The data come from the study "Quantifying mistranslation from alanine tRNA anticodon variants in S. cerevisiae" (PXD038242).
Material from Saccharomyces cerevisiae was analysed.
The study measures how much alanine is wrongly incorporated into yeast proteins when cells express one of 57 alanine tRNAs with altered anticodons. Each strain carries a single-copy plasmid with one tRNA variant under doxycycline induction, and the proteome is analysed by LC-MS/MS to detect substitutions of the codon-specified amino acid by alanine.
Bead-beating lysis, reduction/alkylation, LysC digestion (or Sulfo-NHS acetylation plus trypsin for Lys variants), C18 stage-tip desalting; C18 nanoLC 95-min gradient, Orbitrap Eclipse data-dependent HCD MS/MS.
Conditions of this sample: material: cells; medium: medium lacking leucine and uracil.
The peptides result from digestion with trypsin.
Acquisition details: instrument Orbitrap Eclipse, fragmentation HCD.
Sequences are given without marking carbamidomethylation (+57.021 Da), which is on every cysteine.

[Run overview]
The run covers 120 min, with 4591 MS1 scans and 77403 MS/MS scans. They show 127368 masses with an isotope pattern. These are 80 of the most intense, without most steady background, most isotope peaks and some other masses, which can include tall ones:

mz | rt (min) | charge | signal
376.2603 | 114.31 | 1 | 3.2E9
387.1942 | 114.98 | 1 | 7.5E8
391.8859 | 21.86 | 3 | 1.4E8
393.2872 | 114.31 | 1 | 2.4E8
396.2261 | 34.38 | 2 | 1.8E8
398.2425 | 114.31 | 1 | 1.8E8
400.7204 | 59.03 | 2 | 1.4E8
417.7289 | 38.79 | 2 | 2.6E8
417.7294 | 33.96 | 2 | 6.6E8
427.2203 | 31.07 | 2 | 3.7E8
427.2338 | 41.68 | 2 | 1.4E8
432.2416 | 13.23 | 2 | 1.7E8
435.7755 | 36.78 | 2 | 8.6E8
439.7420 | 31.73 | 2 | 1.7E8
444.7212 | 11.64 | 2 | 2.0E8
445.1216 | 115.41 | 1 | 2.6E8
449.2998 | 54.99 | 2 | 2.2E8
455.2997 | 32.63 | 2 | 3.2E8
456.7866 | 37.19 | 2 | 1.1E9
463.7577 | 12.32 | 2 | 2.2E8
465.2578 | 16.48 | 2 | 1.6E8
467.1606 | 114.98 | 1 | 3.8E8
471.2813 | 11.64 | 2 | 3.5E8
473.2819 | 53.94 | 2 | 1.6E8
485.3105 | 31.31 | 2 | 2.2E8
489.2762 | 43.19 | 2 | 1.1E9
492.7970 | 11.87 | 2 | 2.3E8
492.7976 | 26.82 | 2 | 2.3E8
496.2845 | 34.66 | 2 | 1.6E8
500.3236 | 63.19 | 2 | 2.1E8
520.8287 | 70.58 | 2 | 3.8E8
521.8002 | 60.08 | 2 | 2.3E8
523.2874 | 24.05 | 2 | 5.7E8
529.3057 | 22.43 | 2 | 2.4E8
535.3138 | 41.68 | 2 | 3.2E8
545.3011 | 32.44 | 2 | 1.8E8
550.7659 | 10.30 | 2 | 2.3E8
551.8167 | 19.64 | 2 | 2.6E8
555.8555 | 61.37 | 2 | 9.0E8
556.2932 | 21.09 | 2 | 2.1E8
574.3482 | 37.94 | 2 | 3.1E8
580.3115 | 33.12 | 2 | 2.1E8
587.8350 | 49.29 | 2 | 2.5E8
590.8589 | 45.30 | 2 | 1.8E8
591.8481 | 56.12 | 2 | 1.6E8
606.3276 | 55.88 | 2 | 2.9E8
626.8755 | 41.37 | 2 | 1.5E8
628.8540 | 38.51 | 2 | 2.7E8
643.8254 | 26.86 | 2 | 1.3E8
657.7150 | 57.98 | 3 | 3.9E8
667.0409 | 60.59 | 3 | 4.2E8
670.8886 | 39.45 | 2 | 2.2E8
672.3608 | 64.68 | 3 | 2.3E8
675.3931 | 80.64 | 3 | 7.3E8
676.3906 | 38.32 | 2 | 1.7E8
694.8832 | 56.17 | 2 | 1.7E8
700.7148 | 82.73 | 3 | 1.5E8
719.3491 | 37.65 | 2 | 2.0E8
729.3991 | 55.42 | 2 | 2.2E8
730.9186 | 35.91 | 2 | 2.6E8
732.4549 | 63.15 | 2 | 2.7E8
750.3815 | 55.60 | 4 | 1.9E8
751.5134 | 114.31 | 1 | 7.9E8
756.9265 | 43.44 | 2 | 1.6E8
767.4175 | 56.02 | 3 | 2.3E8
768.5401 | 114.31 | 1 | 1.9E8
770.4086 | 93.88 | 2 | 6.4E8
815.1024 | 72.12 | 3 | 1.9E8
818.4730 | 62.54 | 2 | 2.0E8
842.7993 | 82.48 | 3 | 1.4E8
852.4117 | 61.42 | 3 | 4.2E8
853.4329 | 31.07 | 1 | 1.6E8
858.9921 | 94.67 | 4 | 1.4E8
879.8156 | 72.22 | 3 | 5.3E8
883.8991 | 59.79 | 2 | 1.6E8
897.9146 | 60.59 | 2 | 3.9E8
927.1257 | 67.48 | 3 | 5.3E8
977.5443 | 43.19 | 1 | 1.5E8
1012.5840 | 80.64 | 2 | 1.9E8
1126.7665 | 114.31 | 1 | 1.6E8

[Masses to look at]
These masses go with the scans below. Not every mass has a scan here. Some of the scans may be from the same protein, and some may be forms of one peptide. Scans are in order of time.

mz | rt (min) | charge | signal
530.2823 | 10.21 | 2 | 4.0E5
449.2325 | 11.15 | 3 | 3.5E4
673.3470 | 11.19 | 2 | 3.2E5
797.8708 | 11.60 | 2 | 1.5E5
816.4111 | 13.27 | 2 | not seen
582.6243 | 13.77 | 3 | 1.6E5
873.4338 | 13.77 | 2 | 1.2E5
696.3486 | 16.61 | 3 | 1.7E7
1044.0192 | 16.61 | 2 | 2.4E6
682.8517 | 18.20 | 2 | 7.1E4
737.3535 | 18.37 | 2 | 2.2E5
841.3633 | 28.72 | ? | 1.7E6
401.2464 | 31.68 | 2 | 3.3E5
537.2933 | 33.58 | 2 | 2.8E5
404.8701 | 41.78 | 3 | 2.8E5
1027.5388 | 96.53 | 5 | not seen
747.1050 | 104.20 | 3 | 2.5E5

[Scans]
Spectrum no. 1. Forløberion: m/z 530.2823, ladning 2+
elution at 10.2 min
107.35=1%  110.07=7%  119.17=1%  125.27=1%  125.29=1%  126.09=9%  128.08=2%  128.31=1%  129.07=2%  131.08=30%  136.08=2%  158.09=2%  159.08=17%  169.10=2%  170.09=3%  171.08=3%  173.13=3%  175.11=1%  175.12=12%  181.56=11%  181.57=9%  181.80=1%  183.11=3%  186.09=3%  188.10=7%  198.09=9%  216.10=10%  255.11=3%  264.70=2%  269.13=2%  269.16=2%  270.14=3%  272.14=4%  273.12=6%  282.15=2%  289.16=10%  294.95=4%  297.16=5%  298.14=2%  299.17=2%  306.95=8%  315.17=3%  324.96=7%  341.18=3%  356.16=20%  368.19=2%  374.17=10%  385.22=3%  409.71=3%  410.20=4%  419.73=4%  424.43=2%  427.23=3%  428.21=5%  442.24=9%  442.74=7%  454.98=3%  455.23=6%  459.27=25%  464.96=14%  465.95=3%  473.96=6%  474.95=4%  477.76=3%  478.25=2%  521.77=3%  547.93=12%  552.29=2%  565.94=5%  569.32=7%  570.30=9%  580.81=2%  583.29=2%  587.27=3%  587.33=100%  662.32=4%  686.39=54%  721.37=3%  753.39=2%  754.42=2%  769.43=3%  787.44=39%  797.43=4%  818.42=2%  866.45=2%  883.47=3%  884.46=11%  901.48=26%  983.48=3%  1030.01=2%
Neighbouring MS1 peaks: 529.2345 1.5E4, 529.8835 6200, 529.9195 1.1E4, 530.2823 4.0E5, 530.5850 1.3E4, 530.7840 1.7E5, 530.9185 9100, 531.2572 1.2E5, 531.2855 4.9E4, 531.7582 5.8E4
Plausible peptides:
* SANTVQK(ac)NR (confidence 99%)
Source protein: Suppressor protein STM1 (STM1, P39015)
Peak labels:
126.09 → imm(K(ac)-NH3)
131.08 → a2
158.09 → y1-NH3
159.08 → b2
175.12 → y1
186.09 → int AN
188.10 → int NT-CO
198.09 → int NT-H2O
216.10 → int NT
255.11 → b3-H2O
272.14 → y2-NH3
273.12 → b3
289.16 → y2
297.16 → int NTV-H2O
299.17 → int QK(ac)
315.17 → int NTV
356.16 → b4-H2O
374.17 → b4
385.22 → y6-H2O++
442.24 → y3-NH3
442.74 → y7-NH3++
455.23 → b5-H2O
459.27 → y3
477.76 → y8-H2O++
478.25 → y8-NH3++
521.77 → parent-NH3++
569.32 → y4-H2O
570.30 → y4-NH3
583.29 → b6-H2O
587.33 → y4
686.39 → y5
753.39 → b7-H2O
769.43 → y6-H2O
787.44 → y6
883.47 → y7-H2O
884.46 → y7-NH3
901.48 → y7

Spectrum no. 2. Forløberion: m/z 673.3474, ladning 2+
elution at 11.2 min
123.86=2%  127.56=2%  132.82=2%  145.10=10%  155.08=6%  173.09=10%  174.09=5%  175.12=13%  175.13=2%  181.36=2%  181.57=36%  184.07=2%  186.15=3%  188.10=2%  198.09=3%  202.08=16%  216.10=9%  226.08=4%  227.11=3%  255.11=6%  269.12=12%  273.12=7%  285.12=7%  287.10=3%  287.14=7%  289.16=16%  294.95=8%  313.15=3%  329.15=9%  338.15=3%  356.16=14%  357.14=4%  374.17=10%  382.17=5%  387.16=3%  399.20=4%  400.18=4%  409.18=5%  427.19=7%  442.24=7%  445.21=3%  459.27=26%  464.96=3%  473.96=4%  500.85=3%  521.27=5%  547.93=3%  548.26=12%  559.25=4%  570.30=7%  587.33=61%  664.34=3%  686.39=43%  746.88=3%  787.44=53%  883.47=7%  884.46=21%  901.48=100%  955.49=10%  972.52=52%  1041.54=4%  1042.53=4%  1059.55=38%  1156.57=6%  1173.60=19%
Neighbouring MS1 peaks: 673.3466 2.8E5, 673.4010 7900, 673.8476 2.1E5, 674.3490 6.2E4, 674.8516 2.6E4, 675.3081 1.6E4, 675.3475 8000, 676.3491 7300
Compared with scan 1, the neutral mass is about 286.13 Da heavier. The peaks in common include that scan's y1, y2, y3, y4, y5, y6 and y7. Shifted by that mass: that scan's b2 to 445.21 (b5 here), b3 to 559.25 (b6 here).
Plausible peptides:
* ATNSANTVQK(ac)NR (confidence 99%)
Source protein: Suppressor protein STM1 (STM1, P39015)
Peak labels:
145.10 → a2
155.08 → b2-H2O
173.09 → b2
174.09 → int NS-CO
175.12 → y1
184.07 → int NS-H2O
188.10 → int TN-CO
198.09 → int TN-H2O
202.08 → int NS
216.10 → int TN
255.11 → int NSA-H2O
269.12 → b3-H2O
273.12 → int NSA
287.14 → b3
289.16 → y2
356.16 → b4-H2O
357.14 → b4-NH3
374.17 → b4
387.16 → int NSAN
427.19 → b5-H2O
442.24 → y3-NH3
445.21 → b5
459.27 → y3
521.27 → y9-H2O++
559.25 → b6
570.30 → y4-NH3
587.33 → y4
664.34 → parent-H2O++
686.39 → y5
787.44 → y6
883.47 → y7-H2O
884.46 → y7-NH3
901.48 → y7
955.49 → y8-NH3
972.52 → y8
1041.54 → y9-H2O
1042.53 → y9-NH3
1059.55 → y9
1156.57 → y10-NH3
1173.60 → y10

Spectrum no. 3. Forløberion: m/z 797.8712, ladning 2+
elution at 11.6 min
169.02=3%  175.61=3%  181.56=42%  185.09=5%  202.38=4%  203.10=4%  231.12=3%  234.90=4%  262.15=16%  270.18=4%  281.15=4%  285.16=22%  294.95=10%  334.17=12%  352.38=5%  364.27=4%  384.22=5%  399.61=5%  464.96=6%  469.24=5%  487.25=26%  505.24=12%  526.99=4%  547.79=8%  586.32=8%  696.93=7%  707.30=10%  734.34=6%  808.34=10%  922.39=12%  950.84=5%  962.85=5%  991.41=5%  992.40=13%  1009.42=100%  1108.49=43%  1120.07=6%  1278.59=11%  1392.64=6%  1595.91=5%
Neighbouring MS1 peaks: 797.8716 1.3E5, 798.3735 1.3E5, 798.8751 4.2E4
Plausible peptides:
* TTNK(ac)VSNTSDQDSR (confidence 99%)
Source protein: Spindle pole body component SPC42 (SPC42, P36094)
Peak labels:
185.09 → b2-H2O
203.10 → b2
262.15 → y2
270.18 → int K(ac)V
285.16 → int NK(ac)
384.22 → int NK(ac)V
469.24 → b4-H2O
487.25 → b4
505.24 → y4
586.32 → b5
707.30 → y6
808.34 → y7
922.39 → y8
991.41 → y9-H2O
992.40 → y9-NH3
1009.42 → y9
1108.49 → y10
1278.59 → y11
1392.64 → y12

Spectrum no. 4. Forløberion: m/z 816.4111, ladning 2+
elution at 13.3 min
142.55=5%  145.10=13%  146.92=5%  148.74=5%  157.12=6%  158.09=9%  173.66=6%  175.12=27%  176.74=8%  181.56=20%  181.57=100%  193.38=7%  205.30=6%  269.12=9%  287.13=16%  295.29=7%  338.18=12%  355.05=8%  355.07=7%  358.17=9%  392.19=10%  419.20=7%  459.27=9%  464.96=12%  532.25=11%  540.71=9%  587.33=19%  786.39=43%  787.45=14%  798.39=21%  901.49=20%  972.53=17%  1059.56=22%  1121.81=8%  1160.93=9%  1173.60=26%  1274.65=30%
Relative to scan 2, this peptide measures about 286.13 Da heavier. The peaks in common include scan 2's y1, y3, y4, y6, y7, y8, y9 and y10.
Plausible peptides:
* TANATNSANTVQK(ac)NR (confidence 99%)
Source protein: Suppressor protein STM1 (STM1, P39015)
Peak labels:
145.10 → a2
158.09 → y1-NH3
175.12 → y1
269.12 → b3-H2O
287.13 → b3
358.17 → b4
459.27 → y3
587.33 → y4
787.45 → y6
901.49 → y7
972.53 → y8
1059.56 → y9
1173.60 → y10
1274.65 → y11

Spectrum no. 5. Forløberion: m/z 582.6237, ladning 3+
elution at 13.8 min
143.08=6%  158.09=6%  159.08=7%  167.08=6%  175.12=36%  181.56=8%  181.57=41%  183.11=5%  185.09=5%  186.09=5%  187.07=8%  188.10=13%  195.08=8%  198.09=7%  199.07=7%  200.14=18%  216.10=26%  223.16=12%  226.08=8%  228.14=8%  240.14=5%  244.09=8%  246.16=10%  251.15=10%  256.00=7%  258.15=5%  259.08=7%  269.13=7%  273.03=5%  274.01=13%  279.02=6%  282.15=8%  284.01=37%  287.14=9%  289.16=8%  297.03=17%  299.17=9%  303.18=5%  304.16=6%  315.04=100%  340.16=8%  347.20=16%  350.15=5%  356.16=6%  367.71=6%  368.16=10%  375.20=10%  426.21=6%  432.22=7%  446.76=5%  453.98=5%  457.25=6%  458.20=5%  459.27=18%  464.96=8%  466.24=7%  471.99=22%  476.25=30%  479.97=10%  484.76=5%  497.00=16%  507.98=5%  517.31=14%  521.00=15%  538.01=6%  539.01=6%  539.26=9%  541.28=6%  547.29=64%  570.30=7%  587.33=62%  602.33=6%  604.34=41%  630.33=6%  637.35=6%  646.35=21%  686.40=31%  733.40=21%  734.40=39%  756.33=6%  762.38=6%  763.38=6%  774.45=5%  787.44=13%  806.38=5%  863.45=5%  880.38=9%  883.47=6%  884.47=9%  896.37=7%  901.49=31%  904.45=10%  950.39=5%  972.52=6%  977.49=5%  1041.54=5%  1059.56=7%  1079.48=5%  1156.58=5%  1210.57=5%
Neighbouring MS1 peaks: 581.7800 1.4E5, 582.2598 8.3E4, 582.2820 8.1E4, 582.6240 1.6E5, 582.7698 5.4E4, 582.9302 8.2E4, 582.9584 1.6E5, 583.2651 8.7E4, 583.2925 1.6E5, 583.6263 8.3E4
Against scan 4, the neutral mass is about 114.04 Da heavier. Shared peaks include that scan's y1, y3, y4, y6, y7, y8 and y9.
Plausible peptides:
* NTANATNSANTVQK(ac)NR (confidence 99%)
Source protein: Suppressor protein STM1 (STM1, P39015)
Peak labels:
158.09 → y1-NH3
175.12 → y1
188.10 → a2
198.09 → b2-H2O
199.07 → b2-NH3
216.10 → b2
269.13 → b3-H2O
287.14 → b3
289.16 → y2
459.27 → y3
570.30 → y4-NH3
587.33 → y4
686.40 → y5
756.33 → b8-H2O
787.44 → y6
883.47 → y7-H2O
884.47 → y7-NH3
901.49 → y7
972.52 → y8
1041.54 → y9-H2O
1059.56 → y9
1156.58 → y10-NH3

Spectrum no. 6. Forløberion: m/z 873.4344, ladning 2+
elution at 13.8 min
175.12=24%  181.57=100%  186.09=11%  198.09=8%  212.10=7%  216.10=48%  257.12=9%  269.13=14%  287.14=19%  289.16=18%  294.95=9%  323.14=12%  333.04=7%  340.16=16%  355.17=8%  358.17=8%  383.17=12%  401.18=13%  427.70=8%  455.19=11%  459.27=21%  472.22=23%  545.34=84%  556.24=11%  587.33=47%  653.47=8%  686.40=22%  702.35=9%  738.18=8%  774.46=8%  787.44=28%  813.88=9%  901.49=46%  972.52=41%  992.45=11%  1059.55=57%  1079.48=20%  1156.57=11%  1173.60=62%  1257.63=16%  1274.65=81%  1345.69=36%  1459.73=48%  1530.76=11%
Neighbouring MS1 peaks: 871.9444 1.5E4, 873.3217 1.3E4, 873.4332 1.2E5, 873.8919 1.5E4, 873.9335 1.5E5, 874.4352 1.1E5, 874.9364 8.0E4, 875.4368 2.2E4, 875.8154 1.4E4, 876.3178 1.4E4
The same neutral mass as scan 5, in a different charge state and at about the same time. The peaks in common include that scan's y2, y3, y4, y5, y6, y7, y8 and y9.
Plausible peptides:
* NTANATNSANTVQK(ac)NR (confidence 99%)
Source protein: Suppressor protein STM1 (STM1, P39015)
Peak labels:
175.12 → y1
186.09 → int AN
198.09 → b2-H2O
216.10 → b2
257.12 → int ANA
269.13 → b3-H2O
287.14 → b3
289.16 → y2
358.17 → int TANA
383.17 → b4-H2O
401.18 → b4
455.19 → b5-NH3
459.27 → y3
472.22 → b5
556.24 → b6-NH3
587.33 → y4
686.40 → y5
787.44 → y6
901.49 → y7
972.52 → y8
1059.55 → y9
1156.57 → y10-NH3
1173.60 → y10
1257.63 → y11-NH3
1274.65 → y11
1345.69 → y12
1459.73 → y13
1530.76 → y14

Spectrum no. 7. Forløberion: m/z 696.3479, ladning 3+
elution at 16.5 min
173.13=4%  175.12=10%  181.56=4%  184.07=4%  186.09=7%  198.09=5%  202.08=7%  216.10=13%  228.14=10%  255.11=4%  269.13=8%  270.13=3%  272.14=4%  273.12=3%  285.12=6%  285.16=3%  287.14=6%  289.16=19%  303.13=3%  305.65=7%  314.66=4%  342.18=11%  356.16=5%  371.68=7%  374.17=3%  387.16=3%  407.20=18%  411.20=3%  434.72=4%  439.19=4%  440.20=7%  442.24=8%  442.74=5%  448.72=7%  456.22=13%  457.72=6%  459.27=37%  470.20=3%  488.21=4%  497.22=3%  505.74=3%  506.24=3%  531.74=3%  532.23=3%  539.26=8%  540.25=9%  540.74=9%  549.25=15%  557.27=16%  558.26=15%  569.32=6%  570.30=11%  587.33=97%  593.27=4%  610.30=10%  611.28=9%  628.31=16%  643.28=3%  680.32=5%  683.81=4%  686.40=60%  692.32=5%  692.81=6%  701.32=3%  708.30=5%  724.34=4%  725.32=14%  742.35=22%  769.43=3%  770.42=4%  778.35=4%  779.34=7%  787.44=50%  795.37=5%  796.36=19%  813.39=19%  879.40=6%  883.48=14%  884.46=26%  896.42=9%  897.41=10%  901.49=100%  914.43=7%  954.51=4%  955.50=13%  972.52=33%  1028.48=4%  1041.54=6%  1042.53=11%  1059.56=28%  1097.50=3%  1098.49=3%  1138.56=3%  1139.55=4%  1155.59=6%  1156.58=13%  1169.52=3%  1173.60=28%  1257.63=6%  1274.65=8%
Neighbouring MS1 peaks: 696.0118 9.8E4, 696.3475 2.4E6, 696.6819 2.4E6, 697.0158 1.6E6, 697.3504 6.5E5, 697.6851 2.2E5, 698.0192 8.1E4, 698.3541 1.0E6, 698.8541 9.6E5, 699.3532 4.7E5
Against scan 6, the neutral mass is about 341.17 Da heavier. Recurring here: scan 6's y4, y5, y6, y7, y8, y9, y10 and y11. Moved by the same mass: that scan's b2 to 557.27 (b5 here), b3 to 628.31 (b6 here), b4 to 742.35 (b7 here), b5 to 813.39 (b8 here).
Plausible peptides:
* (ac)-KGNNTANATNSANTVQK(ac)NR (confidence 85%)
* anything else (confidence 15%)
Source protein: Suppressor protein STM1 (STM1, P39015)
Peak labels:
175.12 → y1
184.07 → int NS-H2O
186.09 → int AN
198.09 → int NT-H2O
202.08 → int NS
216.10 → int NT
228.14 → b2
255.11 → int NSA-H2O
269.13 → int NTA-H2O
270.13 → b5-H2O++
272.14 → y2-NH3
273.12 → int NSA
285.12 → int TNS-H2O
287.14 → int NTA
289.16 → y2
303.13 → int TNS
305.65 → b6-H2O++
314.66 → b6++
342.18 → b3
371.68 → b7++
374.17 → int ATNS
387.16 → int GNNT
407.20 → b8++
439.19 → b4-NH3
442.24 → y3-NH3
442.74 → y7-NH3++
448.72 → b9-H2O++
456.22 → b4
457.72 → b9++
459.27 → y3
505.74 → b10-H2O++
506.24 → b10-H2O++ isotope
539.26 → b5-H2O
540.25 → b5-NH3
549.25 → b11-H2O++
557.27 → b5
558.26 → b11++
569.32 → y4-H2O
570.30 → y4-NH3
587.33 → y4
610.30 → b6-H2O
611.28 → b6-NH3
628.31 → b6
686.40 → y5
692.32 → b14-H2O++
692.81 → b14-NH3++
701.32 → b14++
724.34 → b7-H2O
725.32 → b7-NH3
742.35 → b7
769.43 → y6-H2O
770.42 → y6-NH3
787.44 → y6
795.37 → b8-H2O
796.36 → b8-NH3
813.39 → b8
883.48 → y7-H2O
884.46 → y7-NH3
896.42 → b9-H2O
897.41 → b9-NH3
901.49 → y7
914.43 → b9
954.51 → y8-H2O
955.50 → y8-NH3
972.52 → y8
1028.48 → b10
1041.54 → y9-H2O
1042.53 → y9-NH3
1059.56 → y9
1097.50 → b11-H2O
1098.49 → b11-NH3
1155.59 → y10-H2O
1156.58 → y10-NH3
1169.52 → b12-NH3
1173.60 → y10
1257.63 → y11-NH3
1274.65 → y11

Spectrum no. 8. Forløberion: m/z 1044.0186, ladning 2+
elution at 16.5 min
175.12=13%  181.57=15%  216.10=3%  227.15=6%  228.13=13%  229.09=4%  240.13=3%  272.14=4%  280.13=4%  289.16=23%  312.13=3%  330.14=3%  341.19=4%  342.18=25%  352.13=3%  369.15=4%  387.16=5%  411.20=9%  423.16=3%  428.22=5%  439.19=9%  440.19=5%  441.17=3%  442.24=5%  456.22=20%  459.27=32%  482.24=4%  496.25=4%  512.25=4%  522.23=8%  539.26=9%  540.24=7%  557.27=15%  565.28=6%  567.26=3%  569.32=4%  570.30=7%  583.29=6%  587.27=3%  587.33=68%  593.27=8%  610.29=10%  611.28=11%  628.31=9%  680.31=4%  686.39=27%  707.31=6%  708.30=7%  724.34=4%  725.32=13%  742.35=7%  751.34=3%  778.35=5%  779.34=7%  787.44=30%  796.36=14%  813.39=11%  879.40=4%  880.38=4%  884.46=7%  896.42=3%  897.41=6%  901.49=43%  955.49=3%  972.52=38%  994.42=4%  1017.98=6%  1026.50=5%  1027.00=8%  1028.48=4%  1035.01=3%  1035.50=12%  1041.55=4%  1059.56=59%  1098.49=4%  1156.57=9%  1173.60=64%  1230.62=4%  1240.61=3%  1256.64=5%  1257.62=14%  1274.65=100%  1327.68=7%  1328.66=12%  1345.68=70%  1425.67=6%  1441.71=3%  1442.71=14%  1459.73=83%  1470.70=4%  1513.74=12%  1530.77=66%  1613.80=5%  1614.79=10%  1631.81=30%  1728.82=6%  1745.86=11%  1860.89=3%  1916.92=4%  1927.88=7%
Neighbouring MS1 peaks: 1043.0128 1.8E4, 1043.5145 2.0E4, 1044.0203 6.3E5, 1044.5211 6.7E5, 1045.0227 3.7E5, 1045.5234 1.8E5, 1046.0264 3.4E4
The same neutral mass as scan 7, in a different charge state and at about the same time. A modification may sit on another residue here, which would move the fragments between the two sites. The peaks in common include scan 7's y4, y5, y6, y7, y8, y9, y10 and y11.
Plausible peptides:
* K(ac)GNNTANATNSANTVQK(ac)NR (confidence 90%)
Source protein: Suppressor protein STM1 (STM1, P39015)
Peak labels:
175.12 → y1
216.10 → int NT
228.13 → b2
229.09 → int NN
272.14 → y2-NH3
289.16 → y2
312.13 → int NNT-H2O
330.14 → int NNT
342.18 → b3
387.16 → int GNNT
428.22 → a4
439.19 → b4-NH3
442.24 → y3-NH3
456.22 → b4
459.27 → y3
539.26 → b5-H2O
540.24 → b5-NH3
557.27 → b5
569.32 → y4-H2O
570.30 → y4-NH3
587.33 → y4
610.29 → b6-H2O
611.28 → b6-NH3
628.31 → b6
686.39 → y5
724.34 → b7-H2O
725.32 → b7-NH3
742.35 → b7
787.44 → y6
796.36 → b8-NH3
813.39 → b8
884.46 → y7-NH3
896.42 → b9-H2O
897.41 → b9-NH3
901.49 → y7
955.49 → y8-NH3
972.52 → y8
1028.48 → b10
1035.01 → parent-H2O++
1035.50 → parent-NH3++
1041.55 → y9-H2O
1059.56 → y9
1098.49 → b11-NH3
1156.57 → y10-NH3
1173.60 → y10
1256.64 → y11-H2O
1257.62 → y11-NH3
1274.65 → y11
1327.68 → y12-H2O
1328.66 → y12-NH3
1345.68 → y12
1441.71 → y13-H2O
1442.71 → y13-NH3
1459.73 → y13
1513.74 → y14-NH3
1530.77 → y14
1613.80 → y15-H2O
1614.79 → y15-NH3
1631.81 → y15
1728.82 → y16-NH3
1745.86 → y16
1916.92 → y18

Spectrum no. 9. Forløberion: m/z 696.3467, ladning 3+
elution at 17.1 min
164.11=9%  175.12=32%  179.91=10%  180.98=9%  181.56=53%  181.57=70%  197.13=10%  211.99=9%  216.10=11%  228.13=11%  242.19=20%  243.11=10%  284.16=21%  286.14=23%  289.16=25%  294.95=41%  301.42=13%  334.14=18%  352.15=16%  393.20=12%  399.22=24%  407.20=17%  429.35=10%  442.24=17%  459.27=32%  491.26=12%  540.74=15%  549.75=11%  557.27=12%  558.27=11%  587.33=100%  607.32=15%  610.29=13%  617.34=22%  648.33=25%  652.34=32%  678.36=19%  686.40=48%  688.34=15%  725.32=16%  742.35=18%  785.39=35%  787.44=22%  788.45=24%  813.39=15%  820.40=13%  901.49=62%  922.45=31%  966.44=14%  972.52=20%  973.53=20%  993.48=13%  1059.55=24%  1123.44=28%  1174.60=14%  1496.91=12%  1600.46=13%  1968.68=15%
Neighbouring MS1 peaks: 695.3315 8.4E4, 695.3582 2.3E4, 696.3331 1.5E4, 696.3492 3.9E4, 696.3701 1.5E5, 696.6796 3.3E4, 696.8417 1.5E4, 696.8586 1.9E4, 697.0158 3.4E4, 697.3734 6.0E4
Same precursor as scan 7. A modification may sit on another residue here, which would move the fragments between the two sites. Recurring here: that scan's y2, y3, y4, y5, y6, y7, y8 and y9.
Plausible peptides:
* K(ac)GNNTANATNSANTVQK(ac)NR (confidence 85%)
* anything else (confidence 15%)
Source protein: Suppressor protein STM1 (STM1, P39015)
Peak labels:
175.12 → y1
228.13 → b2
289.16 → y2
407.20 → b8++
442.24 → y3-NH3
459.27 → y3
557.27 → b5
587.33 → y4
610.29 → b6-H2O
686.40 → y5
725.32 → b7-NH3
742.35 → b7
785.39 → a8
787.44 → y6
813.39 → b8
901.49 → y7
972.52 → y8
973.53 → y8 isotope
1059.55 → y9

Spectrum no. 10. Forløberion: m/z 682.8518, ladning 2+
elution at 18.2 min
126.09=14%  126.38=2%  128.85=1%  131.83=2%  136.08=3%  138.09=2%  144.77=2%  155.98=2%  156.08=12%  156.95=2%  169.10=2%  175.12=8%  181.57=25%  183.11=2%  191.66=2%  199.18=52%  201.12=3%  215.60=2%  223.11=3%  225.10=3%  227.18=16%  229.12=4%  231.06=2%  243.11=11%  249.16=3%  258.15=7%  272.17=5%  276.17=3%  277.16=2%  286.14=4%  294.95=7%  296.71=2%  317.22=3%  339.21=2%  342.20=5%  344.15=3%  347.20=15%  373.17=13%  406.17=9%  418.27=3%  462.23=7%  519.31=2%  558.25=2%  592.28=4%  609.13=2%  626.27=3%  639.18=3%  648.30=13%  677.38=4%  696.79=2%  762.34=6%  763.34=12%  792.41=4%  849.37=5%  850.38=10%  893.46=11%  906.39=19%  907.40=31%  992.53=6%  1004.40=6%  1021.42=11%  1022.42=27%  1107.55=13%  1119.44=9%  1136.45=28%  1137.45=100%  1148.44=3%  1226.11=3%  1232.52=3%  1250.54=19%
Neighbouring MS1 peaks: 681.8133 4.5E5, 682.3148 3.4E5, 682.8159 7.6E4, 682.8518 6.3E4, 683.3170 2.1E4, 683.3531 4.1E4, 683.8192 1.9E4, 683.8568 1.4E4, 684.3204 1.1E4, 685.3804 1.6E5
Plausible peptides:
* SK(ac)DVTDSATTK(ac)K (confidence 25%)
* SK(ac)DVTDSATTKK(ac) (confidence 15%)
* anything else (confidence 60%)
Source protein: Suppressor protein STM1 (STM1, P39015), if the peptide is right
Peak labels, assuming the first:
126.09 → imm(K(ac)-NH3)
258.15 → b2
317.22 → y2
373.17 → b3
418.27 → y3
519.31 → y4
677.38 → y6
792.41 → y7
893.46 → y8
992.53 → y9
1107.55 → y10

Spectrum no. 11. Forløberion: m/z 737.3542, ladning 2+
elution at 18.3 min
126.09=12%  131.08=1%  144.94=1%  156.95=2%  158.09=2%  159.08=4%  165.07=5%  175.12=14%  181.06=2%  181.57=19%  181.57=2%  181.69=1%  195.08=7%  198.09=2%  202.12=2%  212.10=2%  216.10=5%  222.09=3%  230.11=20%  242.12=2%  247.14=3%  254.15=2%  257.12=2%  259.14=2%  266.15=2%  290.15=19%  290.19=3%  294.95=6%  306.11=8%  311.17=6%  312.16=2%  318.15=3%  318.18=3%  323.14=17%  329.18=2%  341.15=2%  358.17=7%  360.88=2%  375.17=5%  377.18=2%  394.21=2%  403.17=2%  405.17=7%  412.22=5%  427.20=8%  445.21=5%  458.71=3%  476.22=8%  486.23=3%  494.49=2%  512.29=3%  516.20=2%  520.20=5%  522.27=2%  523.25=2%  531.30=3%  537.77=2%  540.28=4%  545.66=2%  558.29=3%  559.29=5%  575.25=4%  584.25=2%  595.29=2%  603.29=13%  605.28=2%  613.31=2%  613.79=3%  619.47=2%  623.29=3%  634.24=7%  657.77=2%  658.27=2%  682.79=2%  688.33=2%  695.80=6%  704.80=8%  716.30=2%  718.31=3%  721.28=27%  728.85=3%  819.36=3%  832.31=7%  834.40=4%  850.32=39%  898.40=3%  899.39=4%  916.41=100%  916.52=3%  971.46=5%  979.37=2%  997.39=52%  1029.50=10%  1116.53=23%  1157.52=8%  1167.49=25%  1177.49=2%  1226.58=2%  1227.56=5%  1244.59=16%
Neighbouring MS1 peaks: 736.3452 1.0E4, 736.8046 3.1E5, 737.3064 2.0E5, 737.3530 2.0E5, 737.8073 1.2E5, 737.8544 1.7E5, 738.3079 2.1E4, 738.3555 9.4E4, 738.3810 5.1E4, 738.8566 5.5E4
Plausible peptides:
* TQQSLPTDAQNDR (confidence 99%)
Source protein: Anaphase-promoting complex subunit CDC16 (CDC16, P09798)
Peak labels:
158.09 → y1-NH3
175.12 → y1
202.12 → a2
212.10 → b2-H2O
230.11 → b2
290.15 → y2
311.17 → int QSL-H2O
329.18 → int QSL
341.15 → b3-NH3
358.17 → b3
427.20 → b4-H2O
445.21 → b4
458.71 → y8++
540.28 → b5-H2O
558.29 → b5
603.29 → y5
613.79 → y11-H2O++
718.31 → y6
819.36 → y7
898.40 → y8-H2O
899.39 → y8-NH3
916.41 → y8
1029.50 → y9
1116.53 → y10
1226.58 → y11-H2O
1227.56 → y11-NH3
1244.59 → y11

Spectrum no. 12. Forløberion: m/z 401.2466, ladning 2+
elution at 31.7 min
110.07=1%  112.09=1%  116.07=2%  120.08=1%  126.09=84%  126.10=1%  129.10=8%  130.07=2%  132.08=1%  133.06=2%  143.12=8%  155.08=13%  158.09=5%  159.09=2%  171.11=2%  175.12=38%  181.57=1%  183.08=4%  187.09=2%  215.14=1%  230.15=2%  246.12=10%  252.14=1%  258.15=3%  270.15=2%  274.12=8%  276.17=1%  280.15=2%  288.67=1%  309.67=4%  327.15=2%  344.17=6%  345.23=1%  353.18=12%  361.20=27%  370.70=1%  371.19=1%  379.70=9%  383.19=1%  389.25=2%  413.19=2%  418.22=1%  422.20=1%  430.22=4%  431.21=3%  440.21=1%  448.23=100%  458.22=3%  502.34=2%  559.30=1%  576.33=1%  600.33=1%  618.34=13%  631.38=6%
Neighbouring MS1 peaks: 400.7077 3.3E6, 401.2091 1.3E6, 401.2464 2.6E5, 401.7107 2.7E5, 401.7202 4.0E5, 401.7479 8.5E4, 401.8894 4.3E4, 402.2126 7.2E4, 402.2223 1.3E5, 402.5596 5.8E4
Plausible peptides:
* AVELITR (confidence 95%)
Source protein: Anaphase-promoting complex subunit CDC16 (CDC16, P09798)
Peak labels:
112.09 → imm(R-NH3)
143.12 → a2
158.09 → y1-NH3
171.11 → b2
175.12 → y1
276.17 → y2
389.25 → y3
502.34 → y4
631.38 → y5

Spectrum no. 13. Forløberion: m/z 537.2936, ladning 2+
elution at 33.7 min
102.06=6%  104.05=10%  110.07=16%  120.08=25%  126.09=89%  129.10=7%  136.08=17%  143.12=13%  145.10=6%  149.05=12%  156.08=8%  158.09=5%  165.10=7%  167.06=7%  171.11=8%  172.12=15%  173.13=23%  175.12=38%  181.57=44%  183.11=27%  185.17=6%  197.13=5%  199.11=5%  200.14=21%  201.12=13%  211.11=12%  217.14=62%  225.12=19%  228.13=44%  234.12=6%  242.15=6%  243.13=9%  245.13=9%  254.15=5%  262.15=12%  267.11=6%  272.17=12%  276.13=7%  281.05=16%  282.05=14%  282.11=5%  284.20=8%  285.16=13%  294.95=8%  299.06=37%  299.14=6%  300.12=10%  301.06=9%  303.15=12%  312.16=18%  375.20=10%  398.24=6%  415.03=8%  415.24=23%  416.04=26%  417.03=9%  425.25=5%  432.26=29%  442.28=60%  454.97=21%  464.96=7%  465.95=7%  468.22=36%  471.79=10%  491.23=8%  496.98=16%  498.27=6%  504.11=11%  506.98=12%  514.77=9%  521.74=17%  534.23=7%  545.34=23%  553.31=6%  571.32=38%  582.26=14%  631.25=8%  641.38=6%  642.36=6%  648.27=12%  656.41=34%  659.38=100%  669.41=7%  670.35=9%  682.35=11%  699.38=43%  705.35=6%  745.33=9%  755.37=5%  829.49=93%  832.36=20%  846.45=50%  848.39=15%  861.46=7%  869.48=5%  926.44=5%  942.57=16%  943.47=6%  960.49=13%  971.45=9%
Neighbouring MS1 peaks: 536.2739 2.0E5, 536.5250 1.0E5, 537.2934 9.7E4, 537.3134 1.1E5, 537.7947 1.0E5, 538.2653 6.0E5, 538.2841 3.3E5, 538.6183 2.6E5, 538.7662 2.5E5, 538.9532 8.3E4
Plausible peptides:
* LNFQEPK(ac)R (confidence 98%)
Source protein: Spindle pole body component SPC42 (SPC42, P36094)
Peak labels:
102.06 → imm(E)
120.08 → imm(F)
126.09 → imm(K(ac)-NH3)
143.12 → imm(K(ac))
158.09 → y1-NH3
175.12 → y1
200.14 → a2
211.11 → b2-NH3
228.13 → b2
375.20 → b3
425.25 → y3-NH3
442.28 → y3
553.31 → y4-H2O
571.32 → y4
682.35 → y5-NH3
699.38 → y5
846.45 → y6
960.49 → y7

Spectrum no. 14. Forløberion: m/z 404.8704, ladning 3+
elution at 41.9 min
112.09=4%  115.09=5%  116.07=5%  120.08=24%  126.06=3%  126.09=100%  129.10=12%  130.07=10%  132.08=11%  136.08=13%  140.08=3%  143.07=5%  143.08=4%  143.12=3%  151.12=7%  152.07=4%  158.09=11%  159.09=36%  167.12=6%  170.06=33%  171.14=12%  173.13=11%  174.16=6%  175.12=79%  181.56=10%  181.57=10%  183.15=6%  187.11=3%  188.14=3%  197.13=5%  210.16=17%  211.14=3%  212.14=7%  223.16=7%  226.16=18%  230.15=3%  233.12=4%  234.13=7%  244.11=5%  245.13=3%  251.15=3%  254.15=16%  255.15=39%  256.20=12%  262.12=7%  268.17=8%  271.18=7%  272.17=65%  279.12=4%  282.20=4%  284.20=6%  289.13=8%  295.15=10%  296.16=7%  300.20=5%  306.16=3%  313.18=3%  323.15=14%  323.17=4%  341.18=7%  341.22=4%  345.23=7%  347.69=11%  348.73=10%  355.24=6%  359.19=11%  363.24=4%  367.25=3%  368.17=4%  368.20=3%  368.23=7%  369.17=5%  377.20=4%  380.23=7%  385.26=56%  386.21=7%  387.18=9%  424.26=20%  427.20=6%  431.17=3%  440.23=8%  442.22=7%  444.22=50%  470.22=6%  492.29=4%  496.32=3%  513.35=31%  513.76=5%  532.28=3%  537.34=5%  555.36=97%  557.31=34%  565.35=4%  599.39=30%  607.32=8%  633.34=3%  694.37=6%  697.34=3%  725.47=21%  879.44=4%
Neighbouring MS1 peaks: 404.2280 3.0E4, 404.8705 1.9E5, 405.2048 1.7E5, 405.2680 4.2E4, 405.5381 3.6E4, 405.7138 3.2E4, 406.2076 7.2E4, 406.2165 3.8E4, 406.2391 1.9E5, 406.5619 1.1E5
Plausible peptides:
* WFGGAHIGPDR (confidence 90%)
Source protein: Protein IMPACT homolog (YIH1, P25637)
Peak labels:
112.09 → imm(R-NH3)
120.08 → imm(F)
158.09 → y1-NH3
159.09 → imm(W)
175.12 → y1
262.12 → int FGG
268.17 → int IGP
306.16 → a2
323.15 → int GGAH
347.69 → y6++
427.20 → y4-NH3
440.23 → y9++
444.22 → y4
513.76 → y10++
557.31 → y5
694.37 → y6
879.44 → y9

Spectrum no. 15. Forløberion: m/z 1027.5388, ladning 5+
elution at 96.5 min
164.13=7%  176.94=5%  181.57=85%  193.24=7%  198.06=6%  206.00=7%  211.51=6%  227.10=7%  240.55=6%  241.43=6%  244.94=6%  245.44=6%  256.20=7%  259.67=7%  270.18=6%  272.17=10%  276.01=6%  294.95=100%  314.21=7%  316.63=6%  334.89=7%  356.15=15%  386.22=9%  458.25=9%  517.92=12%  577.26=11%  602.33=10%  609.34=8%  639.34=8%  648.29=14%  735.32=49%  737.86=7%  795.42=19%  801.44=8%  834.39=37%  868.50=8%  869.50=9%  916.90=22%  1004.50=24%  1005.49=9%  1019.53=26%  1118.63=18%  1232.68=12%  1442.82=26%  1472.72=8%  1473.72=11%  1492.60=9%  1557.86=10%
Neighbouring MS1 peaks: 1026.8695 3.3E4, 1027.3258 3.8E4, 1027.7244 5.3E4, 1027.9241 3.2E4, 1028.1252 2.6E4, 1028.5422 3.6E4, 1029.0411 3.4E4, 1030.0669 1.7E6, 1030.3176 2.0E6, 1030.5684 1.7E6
Plausible peptides: no confident match

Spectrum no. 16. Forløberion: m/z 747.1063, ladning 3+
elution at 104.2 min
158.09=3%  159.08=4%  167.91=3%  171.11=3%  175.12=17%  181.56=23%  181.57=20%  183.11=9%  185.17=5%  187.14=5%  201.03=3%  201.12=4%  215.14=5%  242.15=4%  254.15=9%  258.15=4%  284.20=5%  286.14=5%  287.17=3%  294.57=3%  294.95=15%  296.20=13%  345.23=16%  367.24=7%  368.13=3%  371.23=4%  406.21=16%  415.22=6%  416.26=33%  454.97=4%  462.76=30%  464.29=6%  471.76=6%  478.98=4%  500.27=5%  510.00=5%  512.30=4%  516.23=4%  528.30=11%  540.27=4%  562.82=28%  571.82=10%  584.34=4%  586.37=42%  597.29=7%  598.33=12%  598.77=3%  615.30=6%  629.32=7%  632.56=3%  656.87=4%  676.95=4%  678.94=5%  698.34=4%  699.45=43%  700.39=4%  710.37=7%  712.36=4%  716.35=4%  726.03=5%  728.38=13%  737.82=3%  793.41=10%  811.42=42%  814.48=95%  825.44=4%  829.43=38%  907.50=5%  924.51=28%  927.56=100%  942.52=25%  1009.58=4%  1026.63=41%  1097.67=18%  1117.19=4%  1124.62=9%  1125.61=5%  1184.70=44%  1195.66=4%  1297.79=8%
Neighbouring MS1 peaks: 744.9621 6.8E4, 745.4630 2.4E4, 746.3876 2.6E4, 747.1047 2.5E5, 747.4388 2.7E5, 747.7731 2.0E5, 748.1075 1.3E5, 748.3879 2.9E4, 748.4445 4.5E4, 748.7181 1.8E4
Plausible peptides: none found

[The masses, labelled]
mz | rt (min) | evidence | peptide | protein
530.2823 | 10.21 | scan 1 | SANTVQK(ac)NR | STM1
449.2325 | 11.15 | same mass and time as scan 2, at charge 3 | ATNSANTVQK(ac)NR | STM1
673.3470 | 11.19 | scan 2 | ATNSANTVQK(ac)NR | STM1
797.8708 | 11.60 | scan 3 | TTNK(ac)VSNTSDQDSR | SPC42
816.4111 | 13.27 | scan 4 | TANATNSANTVQK(ac)NR | STM1
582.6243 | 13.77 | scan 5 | NTANATNSANTVQK(ac)NR | STM1
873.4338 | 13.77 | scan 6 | NTANATNSANTVQK(ac)NR | STM1
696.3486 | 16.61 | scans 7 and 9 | (ac)-KGNNTANATNSANTVQK(ac)NR | STM1
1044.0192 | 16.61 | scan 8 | K(ac)GNNTANATNSANTVQK(ac)NR | STM1
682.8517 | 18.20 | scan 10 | SK(ac)DVTDSATTK(ac)K (only a guess) | STM1, if the peptide is right
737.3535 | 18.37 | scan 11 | TQQSLPTDAQNDR | CDC16
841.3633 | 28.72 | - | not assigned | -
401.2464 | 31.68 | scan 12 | AVELITR | CDC16
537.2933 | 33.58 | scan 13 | LNFQEPK(ac)R | SPC42
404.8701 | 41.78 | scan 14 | WFGGAHIGPDR | YIH1
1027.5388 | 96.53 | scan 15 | not assigned | -
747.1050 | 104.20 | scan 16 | not assigned | -

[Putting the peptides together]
- Scans 1, 2, 4, 5, 6, 7, 8 and 9: 5 peptides of Suppressor protein STM1 (STM1, P39015). These scans cover residues 244-262 of its 273 residues. Scan 10 may belong here too.
- Scans 3 and 13: 2 peptides of Spindle pole body component SPC42 (SPC42, P36094). These scans cover residues 173-186 and 229-236 of its 363 residues.
- Scans 11 and 12: 2 peptides of Anaphase-promoting complex subunit CDC16 (CDC16, P09798). These scans cover residues 70-82 and 282-288 of its 840 residues.